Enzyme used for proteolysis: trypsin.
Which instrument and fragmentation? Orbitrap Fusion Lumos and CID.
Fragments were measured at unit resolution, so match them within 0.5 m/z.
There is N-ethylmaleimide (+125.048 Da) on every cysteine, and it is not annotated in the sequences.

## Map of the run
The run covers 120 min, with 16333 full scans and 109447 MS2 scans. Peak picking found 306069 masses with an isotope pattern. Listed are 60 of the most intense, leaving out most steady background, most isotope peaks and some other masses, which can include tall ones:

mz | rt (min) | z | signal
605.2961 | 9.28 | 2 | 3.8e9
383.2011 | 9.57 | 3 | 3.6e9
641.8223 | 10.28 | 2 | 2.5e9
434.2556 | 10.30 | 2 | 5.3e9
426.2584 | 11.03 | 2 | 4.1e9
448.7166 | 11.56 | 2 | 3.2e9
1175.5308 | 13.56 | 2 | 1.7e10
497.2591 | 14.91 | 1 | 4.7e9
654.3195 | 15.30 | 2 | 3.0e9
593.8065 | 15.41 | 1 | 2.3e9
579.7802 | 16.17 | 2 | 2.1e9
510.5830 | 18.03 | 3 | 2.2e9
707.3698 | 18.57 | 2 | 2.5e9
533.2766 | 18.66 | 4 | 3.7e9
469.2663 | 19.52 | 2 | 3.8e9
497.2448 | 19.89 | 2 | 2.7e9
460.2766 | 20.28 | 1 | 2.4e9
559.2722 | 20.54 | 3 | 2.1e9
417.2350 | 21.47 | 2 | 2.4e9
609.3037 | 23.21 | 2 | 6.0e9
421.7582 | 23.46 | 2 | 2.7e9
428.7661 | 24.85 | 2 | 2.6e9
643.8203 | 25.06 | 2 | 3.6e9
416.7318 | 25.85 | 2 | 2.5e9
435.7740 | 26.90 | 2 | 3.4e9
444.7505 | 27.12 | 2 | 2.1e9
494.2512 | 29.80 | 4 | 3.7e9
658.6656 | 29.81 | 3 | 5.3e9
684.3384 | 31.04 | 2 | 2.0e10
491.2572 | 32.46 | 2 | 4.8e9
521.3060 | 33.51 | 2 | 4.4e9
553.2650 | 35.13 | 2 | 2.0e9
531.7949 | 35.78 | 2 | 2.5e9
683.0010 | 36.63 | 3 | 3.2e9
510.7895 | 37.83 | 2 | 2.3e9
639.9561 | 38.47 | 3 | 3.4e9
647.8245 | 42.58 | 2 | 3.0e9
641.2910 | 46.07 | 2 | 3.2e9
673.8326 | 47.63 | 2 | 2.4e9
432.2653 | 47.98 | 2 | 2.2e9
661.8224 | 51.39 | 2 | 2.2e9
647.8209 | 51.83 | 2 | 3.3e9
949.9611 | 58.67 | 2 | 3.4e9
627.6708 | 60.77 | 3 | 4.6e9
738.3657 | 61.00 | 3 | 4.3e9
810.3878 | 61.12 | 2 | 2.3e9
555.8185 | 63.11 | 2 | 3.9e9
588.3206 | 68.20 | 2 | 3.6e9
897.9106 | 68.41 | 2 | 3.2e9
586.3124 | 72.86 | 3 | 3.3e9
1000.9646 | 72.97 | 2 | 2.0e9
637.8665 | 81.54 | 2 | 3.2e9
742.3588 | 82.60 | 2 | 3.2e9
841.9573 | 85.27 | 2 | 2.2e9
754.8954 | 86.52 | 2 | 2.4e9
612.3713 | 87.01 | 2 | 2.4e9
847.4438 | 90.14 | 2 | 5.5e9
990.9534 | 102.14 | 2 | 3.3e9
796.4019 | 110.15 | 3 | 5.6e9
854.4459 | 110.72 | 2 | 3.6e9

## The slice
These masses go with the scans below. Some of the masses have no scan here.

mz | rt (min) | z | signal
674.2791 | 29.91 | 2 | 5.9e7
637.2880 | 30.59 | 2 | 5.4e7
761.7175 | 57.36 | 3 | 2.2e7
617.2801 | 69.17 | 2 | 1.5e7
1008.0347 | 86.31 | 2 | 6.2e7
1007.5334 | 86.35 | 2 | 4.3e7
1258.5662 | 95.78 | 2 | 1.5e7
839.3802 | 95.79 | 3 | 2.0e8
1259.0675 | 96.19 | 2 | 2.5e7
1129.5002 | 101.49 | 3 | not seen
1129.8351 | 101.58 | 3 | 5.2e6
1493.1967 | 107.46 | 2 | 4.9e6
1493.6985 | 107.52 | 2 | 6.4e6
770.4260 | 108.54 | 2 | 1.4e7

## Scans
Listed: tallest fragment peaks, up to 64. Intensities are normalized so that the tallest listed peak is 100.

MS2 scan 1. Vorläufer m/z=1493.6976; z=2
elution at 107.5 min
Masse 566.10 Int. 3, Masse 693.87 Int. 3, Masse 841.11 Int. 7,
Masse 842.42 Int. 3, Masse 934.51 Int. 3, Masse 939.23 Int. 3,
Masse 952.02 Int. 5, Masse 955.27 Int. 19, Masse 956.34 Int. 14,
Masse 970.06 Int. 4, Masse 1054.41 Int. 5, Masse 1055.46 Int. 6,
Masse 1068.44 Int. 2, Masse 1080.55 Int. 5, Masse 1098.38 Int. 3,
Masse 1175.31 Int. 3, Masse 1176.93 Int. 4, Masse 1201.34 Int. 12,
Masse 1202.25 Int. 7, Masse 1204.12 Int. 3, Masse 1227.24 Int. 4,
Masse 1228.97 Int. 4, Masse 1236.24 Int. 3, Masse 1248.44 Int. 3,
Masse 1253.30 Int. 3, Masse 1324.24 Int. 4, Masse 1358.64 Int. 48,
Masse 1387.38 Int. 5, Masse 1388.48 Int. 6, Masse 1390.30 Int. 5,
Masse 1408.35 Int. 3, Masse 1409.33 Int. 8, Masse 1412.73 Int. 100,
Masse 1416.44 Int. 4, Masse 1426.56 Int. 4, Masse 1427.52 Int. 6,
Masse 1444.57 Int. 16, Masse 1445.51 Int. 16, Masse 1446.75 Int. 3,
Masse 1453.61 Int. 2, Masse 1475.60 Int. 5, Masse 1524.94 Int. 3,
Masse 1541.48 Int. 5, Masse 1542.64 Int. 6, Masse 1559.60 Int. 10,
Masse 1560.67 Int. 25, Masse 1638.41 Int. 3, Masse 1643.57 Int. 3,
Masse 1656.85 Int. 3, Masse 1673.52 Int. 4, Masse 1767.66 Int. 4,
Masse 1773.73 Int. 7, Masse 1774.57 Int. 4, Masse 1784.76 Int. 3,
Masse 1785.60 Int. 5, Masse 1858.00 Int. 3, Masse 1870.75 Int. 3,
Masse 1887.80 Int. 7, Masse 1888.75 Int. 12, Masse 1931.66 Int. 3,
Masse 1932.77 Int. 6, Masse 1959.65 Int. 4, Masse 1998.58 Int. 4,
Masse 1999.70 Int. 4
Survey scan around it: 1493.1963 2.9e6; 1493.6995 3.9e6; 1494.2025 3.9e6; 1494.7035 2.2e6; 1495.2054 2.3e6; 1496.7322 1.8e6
Annotation: y(5) 566.10 | y(8) 955.27 | y(9) 1054.41 | y(10) 1201.34 | y(13) 1444.57 | y(14) 1559.60 | y(16) 1773.73 | y(17) 1887.80 | b(11) 1098.38 | b(18) 1784.76 | b(19) 1931.66 | y(13)-17 1427.52 | y(14)-17 1542.64 | y(17)-17 1870.75 | b(18)-17 1767.66 | y(8)+i 956.34 | y(10)+i 1202.25 | y(13)+i 1445.51 | y(16)+i 1774.57
Rank 1: GVTGTVYEYGANTIDGGEFVNFQQYAGK picked at isotope +1
Conf.: 50%
Not ruled out: GVTGTVYEYGANTIDGGEFVN[+0.9840]FQQYAGK 15%; GVTGTVYEYGAN[+0.9840]TIDGGEFVNFQQYAGK 15%; GVTGTVYEYGANTIDGGEFVNFQ[+0.9840]QYAGK 5%
The 1 Da shift has two readings: isotope or deamidation.

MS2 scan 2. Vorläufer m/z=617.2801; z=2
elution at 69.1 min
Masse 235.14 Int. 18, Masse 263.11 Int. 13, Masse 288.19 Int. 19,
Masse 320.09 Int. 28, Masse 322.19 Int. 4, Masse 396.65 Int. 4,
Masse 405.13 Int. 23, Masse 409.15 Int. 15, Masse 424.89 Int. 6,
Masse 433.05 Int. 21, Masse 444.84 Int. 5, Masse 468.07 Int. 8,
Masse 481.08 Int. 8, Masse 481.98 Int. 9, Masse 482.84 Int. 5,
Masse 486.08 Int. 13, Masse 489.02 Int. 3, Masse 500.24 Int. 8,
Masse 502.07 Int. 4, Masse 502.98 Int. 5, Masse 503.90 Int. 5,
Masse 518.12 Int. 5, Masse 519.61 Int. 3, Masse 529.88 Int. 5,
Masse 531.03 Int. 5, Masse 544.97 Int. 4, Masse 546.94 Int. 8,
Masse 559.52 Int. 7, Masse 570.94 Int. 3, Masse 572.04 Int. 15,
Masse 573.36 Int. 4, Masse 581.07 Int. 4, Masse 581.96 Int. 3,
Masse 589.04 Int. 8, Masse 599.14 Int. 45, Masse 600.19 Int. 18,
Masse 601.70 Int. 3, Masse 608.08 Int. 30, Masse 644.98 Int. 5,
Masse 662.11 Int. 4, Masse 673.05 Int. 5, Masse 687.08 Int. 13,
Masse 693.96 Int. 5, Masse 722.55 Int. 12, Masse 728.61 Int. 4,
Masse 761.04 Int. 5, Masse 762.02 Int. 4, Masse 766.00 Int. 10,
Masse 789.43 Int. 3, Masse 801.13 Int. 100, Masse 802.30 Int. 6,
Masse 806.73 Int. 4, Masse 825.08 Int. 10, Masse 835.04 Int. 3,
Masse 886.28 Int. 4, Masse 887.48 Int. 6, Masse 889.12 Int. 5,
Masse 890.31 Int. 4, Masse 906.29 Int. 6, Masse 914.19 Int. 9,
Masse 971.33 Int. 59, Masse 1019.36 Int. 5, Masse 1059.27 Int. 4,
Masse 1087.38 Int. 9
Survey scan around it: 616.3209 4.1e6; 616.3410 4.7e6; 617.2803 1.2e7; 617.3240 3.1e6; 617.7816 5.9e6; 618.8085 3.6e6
Annotation: y(3) 409.15 | y(4) 572.04 | y(5) 687.08 | y(6) 801.13 | y(7) 914.19 | y(8) 971.33 | y(8)^2 486.08 | y(9)^2 559.52 | b(2) 263.11 | b(3) 320.09 | b(4) 433.05 | b(5) 546.94 | b(6) 662.11 | b(7) 825.08 | b(9) 1059.27 | b(6)-17 644.98 | a(4) 405.13 | prec-18^2 608.08 | y(6)+i 802.30
Rank 1: DFGINDYSFR
Conf.: 99%
Not ruled out: none in contention

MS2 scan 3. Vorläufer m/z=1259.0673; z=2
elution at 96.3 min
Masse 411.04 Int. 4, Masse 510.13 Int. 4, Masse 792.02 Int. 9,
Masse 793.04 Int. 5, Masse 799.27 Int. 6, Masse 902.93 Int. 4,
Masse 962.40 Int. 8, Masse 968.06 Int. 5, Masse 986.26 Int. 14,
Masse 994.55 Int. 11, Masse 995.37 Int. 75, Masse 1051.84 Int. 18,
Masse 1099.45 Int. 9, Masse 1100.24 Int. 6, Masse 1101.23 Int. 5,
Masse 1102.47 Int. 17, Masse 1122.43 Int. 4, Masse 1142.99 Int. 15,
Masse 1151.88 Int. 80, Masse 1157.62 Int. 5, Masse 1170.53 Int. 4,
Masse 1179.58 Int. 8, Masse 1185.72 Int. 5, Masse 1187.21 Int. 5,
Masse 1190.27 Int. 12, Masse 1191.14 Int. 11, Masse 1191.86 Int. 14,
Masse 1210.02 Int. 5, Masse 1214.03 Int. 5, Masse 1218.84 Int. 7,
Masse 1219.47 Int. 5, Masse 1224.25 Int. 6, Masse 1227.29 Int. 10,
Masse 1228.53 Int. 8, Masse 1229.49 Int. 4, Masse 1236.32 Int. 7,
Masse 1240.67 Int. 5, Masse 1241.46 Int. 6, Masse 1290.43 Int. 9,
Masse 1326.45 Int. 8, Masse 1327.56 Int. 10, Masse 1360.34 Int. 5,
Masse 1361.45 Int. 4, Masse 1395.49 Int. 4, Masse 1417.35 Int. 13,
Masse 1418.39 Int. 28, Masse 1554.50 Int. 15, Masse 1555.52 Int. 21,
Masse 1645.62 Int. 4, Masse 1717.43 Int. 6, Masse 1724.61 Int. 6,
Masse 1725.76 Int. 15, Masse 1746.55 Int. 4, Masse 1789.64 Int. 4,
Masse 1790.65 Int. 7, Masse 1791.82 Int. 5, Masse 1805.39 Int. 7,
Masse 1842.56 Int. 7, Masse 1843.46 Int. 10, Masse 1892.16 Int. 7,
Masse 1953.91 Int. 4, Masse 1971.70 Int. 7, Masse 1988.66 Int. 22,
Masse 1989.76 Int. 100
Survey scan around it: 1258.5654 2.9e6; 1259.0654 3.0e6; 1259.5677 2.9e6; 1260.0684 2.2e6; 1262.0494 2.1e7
Annotation: y(10) 1290.43 | y(12) 1418.39 | y(13) 1555.52 | y(17) 1989.76 | y(17)^2 995.37 | y(18)^2 1051.84 | y(19)^2 1102.47 | y(20)^2 1151.88 | b(8) 799.27 | b(9) 962.40 | b(10) 1099.45 | b(12) 1227.29 | b(13) 1326.45 | b(14) 1554.50 | b(16) 1724.61 | y(17)-18 1971.70 | y(17)-18^2 986.26 | y(20)-18^2 1142.99 | b(5)-18 510.13
Rank 1: VDVTLPSSYHGAVCGLCGN[+0.9840]MDK
Conf.: 70%
Not ruled out: VDVTLPSSYHGAVCGLCGNMDK picked at isotope +1 20%
The 1 Da shift has two readings: isotope or deamidation.

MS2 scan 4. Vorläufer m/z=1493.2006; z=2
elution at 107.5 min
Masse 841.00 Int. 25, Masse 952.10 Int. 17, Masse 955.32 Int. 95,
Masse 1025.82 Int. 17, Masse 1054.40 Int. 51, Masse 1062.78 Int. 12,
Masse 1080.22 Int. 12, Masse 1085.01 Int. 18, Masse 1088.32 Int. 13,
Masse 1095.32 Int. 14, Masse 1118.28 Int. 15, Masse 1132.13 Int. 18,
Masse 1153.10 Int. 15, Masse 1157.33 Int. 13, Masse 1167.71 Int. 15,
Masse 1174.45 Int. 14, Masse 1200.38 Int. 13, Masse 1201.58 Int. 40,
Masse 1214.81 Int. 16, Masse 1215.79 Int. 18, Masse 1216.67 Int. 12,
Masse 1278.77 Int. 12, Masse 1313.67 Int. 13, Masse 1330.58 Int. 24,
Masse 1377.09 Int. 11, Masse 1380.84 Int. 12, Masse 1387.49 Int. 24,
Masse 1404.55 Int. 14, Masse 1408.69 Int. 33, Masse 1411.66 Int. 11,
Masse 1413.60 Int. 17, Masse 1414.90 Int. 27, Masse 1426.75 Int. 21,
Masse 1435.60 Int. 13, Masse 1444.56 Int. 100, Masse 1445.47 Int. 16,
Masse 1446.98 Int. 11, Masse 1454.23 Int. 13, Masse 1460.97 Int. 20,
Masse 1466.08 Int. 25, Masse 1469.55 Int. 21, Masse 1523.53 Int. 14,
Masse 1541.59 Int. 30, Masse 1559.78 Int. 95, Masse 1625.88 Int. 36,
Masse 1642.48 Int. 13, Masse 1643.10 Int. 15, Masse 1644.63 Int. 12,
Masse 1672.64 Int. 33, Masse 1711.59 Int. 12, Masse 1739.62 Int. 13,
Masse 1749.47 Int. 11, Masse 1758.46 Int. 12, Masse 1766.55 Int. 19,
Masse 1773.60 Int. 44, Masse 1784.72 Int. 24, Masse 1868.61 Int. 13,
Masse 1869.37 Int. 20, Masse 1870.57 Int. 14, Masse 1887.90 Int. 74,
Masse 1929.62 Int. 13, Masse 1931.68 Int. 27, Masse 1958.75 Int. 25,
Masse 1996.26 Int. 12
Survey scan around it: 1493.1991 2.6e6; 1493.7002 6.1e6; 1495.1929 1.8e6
Annotation: y(8) 955.32 | y(9) 1054.40 | y(10) 1201.58 | y(11) 1330.58 | y(12) 1387.49 | y(13) 1444.56 | y(14) 1559.78 | y(15) 1672.64 | y(16) 1773.60 | y(17) 1887.90 | y(18) 1958.75 | b(13) 1313.67 | b(15) 1541.59 | b(18) 1784.72 | b(19) 1931.68 | b(14)-18 1408.69 | b(15)-18 1523.53 | b(18)-18 1766.55 | y(13)+i 1445.47
Rank 1: GVTGTVYEYGANTIDGGEFVNFQQYAGK
Conf.: 90%
Not ruled out: none in contention

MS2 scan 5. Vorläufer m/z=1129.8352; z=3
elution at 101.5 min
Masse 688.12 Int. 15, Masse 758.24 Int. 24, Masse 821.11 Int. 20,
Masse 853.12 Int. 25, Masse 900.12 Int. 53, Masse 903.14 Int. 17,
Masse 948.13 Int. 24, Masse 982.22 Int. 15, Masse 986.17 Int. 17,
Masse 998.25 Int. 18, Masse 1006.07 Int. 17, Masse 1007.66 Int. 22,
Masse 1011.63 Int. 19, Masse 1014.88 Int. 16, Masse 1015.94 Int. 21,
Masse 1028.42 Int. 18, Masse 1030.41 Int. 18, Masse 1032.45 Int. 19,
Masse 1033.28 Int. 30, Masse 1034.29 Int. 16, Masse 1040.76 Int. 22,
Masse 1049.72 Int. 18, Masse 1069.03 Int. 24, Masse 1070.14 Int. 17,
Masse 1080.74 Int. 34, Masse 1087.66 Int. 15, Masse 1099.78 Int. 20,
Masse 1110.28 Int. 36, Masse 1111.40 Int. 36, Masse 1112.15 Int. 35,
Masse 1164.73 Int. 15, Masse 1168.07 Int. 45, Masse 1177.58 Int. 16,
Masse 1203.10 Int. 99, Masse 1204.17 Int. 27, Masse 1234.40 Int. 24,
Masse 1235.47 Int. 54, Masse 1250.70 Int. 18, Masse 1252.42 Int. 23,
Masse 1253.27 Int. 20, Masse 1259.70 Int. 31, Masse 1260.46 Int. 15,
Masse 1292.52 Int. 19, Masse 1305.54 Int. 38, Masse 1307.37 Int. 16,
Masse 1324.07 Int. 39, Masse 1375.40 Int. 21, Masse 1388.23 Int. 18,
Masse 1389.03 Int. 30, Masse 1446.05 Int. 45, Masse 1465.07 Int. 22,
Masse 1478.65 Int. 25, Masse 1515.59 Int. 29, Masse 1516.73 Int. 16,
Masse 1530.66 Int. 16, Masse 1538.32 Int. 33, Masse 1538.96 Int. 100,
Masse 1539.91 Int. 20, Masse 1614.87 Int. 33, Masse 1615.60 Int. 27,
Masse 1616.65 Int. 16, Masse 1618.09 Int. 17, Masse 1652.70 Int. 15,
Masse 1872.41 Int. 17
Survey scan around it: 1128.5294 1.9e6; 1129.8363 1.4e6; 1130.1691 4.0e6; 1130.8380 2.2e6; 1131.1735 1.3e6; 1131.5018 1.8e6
Annotation: y(8) 1033.28 | y(10) 1234.40 | y(11) 1305.54 | y(13) 1515.59 | y(13)^2 758.24 | y(19)^2 1110.28 | y(21)^2 1203.10 | y(22)^2 1259.70 | y(23)^2 1324.07 | y(24)^2 1389.03 | y(25)^2 1446.05 | y(27)^2 1538.96 | b(8) 982.22 | b(21)^2 1177.58 | b(18)-18^2 1032.45 | y(8)+i 1034.29 | y(13)+i 1516.73
Rank 1: YFGENEELADGFRNDNPLANSSNYEVYMK picked at isotope +1
Conf.: 90%
Not ruled out: none in contention

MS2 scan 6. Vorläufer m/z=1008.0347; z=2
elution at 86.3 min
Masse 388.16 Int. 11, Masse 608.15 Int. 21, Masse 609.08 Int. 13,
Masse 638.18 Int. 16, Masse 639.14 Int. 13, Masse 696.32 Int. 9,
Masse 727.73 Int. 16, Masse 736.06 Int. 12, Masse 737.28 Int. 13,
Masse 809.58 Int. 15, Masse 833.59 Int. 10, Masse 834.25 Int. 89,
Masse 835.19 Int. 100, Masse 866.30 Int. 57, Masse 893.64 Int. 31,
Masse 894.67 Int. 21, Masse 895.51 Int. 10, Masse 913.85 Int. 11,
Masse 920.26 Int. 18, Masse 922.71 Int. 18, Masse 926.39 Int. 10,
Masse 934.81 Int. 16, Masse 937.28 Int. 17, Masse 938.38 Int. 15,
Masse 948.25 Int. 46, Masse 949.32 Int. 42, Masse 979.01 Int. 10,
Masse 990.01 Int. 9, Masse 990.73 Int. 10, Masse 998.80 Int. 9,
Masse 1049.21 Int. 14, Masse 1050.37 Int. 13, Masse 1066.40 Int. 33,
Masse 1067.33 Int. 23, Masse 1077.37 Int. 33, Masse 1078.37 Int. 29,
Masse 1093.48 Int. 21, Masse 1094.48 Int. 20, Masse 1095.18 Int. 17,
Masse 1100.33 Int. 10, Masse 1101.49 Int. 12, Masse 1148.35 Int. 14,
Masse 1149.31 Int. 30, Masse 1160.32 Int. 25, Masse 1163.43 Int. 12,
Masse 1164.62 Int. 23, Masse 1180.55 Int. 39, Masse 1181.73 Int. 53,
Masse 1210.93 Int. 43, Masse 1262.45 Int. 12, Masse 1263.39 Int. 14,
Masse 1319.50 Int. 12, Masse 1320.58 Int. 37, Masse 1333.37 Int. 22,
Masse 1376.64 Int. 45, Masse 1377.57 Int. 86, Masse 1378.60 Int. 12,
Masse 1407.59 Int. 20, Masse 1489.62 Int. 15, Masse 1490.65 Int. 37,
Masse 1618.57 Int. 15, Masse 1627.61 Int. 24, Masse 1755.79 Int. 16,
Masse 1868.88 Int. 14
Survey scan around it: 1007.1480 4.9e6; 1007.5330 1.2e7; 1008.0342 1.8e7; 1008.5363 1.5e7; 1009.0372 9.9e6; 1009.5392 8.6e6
Annotation: y(3) 388.16 | y(5) 608.15 | y(6) 737.28 | y(7) 834.25 | y(8) 948.25 | y(9) 1077.37 | y(10) 1148.35 | y(11) 1263.39 | y(12) 1320.58 | y(13) 1377.57 | y(14) 1490.65 | y(15) 1618.57 | y(16)^2 866.30 | b(6) 638.18 | b(14) 1407.59 | b(16) 1627.61 | b(17) 1755.79 | b(18) 1868.88 | b(10)-18 920.26 | b(12)-18 1163.43 | prec-18^2 998.80 | y(13)+i 1378.60
Rank 1: GIILQLGGN[+0.9840]AENPEGYQLK
Conf.: 70%
Not ruled out: GIILQ[+0.9840]LGGNAENPEGYQLK 15%

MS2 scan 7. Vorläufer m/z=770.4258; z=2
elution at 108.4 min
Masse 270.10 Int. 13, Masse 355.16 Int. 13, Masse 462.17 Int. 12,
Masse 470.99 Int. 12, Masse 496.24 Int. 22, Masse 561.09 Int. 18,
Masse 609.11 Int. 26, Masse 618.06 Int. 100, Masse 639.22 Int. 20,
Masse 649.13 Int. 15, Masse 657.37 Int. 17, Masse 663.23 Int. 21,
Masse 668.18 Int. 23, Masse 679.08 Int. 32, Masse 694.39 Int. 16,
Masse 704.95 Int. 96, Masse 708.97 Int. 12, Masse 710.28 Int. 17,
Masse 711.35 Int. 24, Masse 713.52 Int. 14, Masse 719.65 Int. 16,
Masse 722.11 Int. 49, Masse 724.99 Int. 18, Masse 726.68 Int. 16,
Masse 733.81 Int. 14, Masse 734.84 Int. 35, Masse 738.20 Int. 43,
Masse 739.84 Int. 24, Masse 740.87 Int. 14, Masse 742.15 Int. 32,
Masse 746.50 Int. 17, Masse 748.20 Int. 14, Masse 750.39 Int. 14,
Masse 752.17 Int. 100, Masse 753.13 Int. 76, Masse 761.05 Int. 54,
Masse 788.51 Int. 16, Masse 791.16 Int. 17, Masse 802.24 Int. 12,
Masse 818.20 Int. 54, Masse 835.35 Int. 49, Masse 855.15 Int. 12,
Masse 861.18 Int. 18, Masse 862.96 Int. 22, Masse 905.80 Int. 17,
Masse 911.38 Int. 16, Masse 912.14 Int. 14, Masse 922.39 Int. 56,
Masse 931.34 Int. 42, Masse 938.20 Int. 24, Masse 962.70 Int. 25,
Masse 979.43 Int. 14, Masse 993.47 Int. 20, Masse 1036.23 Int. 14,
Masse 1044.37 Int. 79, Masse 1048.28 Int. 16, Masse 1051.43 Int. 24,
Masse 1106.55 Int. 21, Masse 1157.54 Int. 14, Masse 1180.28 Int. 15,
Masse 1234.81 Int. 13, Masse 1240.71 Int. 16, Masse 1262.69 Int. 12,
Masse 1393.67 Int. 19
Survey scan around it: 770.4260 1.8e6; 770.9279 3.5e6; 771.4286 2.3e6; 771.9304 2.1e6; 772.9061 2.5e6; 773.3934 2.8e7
Annotation: y(5) 561.09 | y(6) 618.06 | y(7) 704.95 | y(8) 818.20 | y(9) 931.34 | y(10) 1044.37 | y(11) 1157.54 | b(6) 609.11 | b(8) 835.35 | b(9) 922.39 | b(10) 979.43 | b(14) 1393.67 | b(7) or y(14)^2 722.11 | prec-18^2 761.05
Rank 1: PGDLILILSGPDAMK
Conf.: 99%
Not ruled out: none in contention

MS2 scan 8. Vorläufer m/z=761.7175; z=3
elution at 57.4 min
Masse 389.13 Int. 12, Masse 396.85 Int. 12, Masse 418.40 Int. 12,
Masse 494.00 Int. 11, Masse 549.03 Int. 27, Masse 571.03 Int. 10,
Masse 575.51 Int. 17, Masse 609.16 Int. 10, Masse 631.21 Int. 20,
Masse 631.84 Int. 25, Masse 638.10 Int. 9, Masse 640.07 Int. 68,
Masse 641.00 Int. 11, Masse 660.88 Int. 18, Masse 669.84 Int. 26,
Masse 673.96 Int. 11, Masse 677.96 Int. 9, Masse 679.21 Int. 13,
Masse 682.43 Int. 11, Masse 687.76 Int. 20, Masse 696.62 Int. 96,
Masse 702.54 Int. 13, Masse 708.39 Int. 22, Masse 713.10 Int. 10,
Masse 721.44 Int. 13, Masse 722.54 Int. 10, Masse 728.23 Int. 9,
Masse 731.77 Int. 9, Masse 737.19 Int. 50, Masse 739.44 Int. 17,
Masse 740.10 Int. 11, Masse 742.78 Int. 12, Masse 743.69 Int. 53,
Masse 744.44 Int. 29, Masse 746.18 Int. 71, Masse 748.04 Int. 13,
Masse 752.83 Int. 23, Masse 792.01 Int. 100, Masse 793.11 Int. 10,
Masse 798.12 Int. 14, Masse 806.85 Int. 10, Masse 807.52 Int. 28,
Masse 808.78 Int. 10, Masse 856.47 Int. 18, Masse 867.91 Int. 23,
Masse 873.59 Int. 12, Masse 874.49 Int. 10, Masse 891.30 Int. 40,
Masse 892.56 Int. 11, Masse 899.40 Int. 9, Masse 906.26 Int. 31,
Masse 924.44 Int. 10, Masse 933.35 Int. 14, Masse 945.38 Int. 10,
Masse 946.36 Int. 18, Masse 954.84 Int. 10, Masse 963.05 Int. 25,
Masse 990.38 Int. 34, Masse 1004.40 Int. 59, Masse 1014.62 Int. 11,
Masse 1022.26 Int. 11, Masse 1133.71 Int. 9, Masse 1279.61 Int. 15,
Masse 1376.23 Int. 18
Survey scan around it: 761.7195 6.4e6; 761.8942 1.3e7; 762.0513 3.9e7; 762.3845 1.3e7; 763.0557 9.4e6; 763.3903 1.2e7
Annotation: y(4) 549.03 | y(6) 792.01 | y(7) 891.30 | y(8) 1004.40 | y(13)^2 807.52 | y(15)^2 906.26 | y(16)^2 963.05 | y(19)^3 742.78 | b(6) 571.03 | b(10) 1022.26 | b(12) 1279.61 | b(12)^2 640.07 | b(13)^2 696.62 | b(14)^2 746.18 | b(16)^2 867.91 | b(17)^2 933.35 | b(18)^2 990.38 | y(10)^2 or b(12)-18^2 631.21 | y(6)+i 793.11
Rank 1: GTTVLVVTHNQEIVNEMNER
Conf.: 99%
Not ruled out: none in contention

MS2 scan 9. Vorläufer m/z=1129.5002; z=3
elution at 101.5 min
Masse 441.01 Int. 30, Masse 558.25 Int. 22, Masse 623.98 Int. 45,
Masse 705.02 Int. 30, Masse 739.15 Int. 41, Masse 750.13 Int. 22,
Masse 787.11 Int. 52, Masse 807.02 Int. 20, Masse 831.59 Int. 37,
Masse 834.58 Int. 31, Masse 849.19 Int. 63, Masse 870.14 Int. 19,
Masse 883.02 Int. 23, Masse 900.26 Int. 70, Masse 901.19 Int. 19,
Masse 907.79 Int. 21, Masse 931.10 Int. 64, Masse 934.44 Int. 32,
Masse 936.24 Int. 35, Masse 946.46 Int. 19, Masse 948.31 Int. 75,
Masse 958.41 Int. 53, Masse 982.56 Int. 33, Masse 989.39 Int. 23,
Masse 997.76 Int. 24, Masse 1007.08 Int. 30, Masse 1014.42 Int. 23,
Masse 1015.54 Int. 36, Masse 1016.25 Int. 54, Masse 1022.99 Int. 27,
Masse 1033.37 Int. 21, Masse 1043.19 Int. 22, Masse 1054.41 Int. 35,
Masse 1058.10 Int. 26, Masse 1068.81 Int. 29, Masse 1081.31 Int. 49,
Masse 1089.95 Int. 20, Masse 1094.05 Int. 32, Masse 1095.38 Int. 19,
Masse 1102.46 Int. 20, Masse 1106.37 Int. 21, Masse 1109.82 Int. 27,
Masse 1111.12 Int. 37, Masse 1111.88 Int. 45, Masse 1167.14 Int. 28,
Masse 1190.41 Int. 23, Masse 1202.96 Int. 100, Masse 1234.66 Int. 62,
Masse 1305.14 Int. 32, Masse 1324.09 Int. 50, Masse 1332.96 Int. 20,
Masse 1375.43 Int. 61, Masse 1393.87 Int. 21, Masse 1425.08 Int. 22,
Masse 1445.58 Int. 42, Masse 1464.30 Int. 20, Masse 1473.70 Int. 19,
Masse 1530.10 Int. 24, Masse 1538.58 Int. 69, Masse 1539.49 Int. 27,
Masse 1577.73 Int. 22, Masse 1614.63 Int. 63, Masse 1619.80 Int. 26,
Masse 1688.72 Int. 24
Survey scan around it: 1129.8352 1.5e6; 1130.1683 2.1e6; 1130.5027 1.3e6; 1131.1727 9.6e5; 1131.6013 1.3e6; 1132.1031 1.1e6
Annotation: y(7) 946.46 | y(8) 1033.37 | y(10) 1234.66 | y(21)^2 1202.96 | y(23)^2 1324.09 | y(25)^2 1445.58 | y(27)^2 1538.58 | b(8) 982.56 | b(16)^2 936.24 | b(26)^2 1473.70 | y(9)-18 1102.46
Rank 1: YFGENEELADGFRNDNPLANSSNYEVYMK
Conf.: 90%
Not ruled out: none in contention

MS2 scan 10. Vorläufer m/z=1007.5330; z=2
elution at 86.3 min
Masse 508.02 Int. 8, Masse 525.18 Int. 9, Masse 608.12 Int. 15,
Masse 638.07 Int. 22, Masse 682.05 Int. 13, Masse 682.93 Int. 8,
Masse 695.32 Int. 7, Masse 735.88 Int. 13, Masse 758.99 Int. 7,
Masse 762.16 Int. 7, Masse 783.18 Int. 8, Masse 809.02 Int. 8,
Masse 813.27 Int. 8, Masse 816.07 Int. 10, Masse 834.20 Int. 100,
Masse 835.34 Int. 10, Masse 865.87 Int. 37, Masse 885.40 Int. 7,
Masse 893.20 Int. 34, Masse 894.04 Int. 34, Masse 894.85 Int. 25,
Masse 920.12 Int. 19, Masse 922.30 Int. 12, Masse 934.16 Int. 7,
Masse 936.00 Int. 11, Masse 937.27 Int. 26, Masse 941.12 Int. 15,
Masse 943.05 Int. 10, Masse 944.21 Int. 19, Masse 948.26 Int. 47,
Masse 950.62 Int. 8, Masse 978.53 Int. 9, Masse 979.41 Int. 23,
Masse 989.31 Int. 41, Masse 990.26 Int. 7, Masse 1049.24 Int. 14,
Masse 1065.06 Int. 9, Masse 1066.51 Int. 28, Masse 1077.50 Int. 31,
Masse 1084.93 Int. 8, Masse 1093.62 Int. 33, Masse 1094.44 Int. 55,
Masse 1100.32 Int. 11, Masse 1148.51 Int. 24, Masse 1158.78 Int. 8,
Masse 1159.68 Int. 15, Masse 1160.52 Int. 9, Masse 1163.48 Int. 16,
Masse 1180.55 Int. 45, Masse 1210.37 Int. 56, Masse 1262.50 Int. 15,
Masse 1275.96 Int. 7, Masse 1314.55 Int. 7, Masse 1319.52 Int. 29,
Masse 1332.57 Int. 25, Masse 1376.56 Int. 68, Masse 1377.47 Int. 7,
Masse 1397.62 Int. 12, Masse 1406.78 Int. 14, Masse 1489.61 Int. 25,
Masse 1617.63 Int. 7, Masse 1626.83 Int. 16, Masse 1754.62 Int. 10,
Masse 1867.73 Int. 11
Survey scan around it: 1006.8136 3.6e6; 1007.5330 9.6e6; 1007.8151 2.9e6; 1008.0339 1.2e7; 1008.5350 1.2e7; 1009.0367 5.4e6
Annotation: y(5) 608.12 | y(7) 834.20 | y(8) 948.26 | y(9) 1077.50 | y(10) 1148.51 | y(11) 1262.50 | y(12) 1319.52 | y(13) 1376.56 | y(14) 1489.61 | y(15) 1617.63 | y(16)^2 865.87 | y(17)^2 922.30 | y(18)^2 979.41 | b(5) 525.18 | b(7) 695.32 | b(11) 1066.51 | b(12) 1180.55 | b(14) 1406.78 | b(16) 1626.83 | b(18) 1867.73 | b(12)-17 1163.48 | y(7)+i 835.34 | y(13)+i 1377.47
Rank 1: GIILQLGGNAENPEGYQLK
Conf.: 99%
Not ruled out: none in contention

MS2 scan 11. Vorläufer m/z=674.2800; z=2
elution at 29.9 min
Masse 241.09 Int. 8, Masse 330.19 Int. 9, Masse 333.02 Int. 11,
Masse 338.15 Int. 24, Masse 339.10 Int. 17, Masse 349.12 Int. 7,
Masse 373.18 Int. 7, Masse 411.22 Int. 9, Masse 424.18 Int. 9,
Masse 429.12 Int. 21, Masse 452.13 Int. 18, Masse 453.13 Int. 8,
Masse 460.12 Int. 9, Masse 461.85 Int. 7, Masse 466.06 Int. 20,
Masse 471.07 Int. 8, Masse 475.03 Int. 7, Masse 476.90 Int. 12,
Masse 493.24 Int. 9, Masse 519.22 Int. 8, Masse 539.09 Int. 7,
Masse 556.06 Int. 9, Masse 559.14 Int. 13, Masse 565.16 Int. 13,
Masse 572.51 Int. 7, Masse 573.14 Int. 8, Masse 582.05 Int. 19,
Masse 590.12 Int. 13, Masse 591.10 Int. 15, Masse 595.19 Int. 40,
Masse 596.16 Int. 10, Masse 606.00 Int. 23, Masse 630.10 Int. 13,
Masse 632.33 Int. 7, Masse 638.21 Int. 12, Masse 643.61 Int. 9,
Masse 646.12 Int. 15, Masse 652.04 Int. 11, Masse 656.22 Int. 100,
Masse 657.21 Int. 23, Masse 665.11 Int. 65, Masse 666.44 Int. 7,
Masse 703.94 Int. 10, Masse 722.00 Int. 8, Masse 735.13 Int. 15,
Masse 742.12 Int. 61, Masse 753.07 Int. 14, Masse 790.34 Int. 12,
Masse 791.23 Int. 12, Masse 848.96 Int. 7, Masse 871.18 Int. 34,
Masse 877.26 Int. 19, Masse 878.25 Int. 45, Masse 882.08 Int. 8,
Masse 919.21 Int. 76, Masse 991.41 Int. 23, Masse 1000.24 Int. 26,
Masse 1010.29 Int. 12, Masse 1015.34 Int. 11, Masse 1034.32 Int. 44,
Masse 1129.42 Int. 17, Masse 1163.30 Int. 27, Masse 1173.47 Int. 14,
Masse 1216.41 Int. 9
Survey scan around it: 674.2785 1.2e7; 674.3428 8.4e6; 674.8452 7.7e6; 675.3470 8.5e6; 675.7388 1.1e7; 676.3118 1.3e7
Annotation: y(2) 338.15 | y(3) 466.06 | y(4) 595.19 | y(5) 742.12 | y(6) 871.18 | y(7) 1000.24 | y(8) 1129.42 | y(8)^2 565.16 | y(9) 1216.41 | b(4) 476.90 | b(5) 606.00 | b(6) 753.07 | b(7) 882.08 | b(8) 1010.29 | b(9) 1173.47 | b(6)-18 735.13 | prec-18^2 665.11 | y(4)+i 596.16
Rank 1: MSEEEFEQYR
Conf.: 99%
Not ruled out: none in contention

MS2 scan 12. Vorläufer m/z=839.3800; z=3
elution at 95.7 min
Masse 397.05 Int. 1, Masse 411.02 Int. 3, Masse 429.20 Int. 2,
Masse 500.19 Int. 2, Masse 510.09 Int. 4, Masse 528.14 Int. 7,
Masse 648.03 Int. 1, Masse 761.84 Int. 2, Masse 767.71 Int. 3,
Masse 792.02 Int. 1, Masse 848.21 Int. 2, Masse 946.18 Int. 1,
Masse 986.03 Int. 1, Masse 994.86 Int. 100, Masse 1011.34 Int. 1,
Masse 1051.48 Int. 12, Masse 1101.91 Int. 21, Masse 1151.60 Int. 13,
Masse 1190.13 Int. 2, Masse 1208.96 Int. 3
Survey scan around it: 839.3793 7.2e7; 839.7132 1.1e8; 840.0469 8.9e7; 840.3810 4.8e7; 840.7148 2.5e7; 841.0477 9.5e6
Annotation: y(17)^2 994.86 | y(18)^2 1051.48 | y(19)^2 1101.91 | y(20)^2 1151.60 | y(20)^3 767.71 | y(21)^2 1208.96 | b(5) 528.14 | b(5)-18 510.09
Rank 1: VDVTLPSSYHGAVCGLCGNMDK
Conf.: 90%
Not ruled out: none in contention

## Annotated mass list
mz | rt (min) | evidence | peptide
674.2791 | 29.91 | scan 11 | MSEEEFEQYR
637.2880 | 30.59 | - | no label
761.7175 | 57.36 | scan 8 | GTTVLVVTHNQEIVNEMNER
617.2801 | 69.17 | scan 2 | DFGINDYSFR
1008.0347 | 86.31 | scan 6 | GIILQLGGN[+0.9840]AENPEGYQLK (uncertain)
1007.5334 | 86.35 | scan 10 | GIILQLGGNAENPEGYQLK
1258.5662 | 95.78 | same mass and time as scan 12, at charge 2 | VDVTLPSSYHGAVCGLCGNMDK
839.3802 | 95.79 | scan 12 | VDVTLPSSYHGAVCGLCGNMDK
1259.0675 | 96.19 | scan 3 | VDVTLPSSYHGAVCGLCGN[+0.9840]MDK (uncertain)
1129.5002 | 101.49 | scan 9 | YFGENEELADGFRNDNPLANSSNYEVYMK
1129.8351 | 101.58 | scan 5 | YFGENEELADGFRNDNPLANSSNYEVYMK picked at isotope +1
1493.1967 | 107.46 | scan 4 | GVTGTVYEYGANTIDGGEFVNFQQYAGK
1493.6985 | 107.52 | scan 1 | GVTGTVYEYGANTIDGGEFVNFQQYAGK picked at isotope +1 (uncertain)
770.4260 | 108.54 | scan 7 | PGDLILILSGPDAMK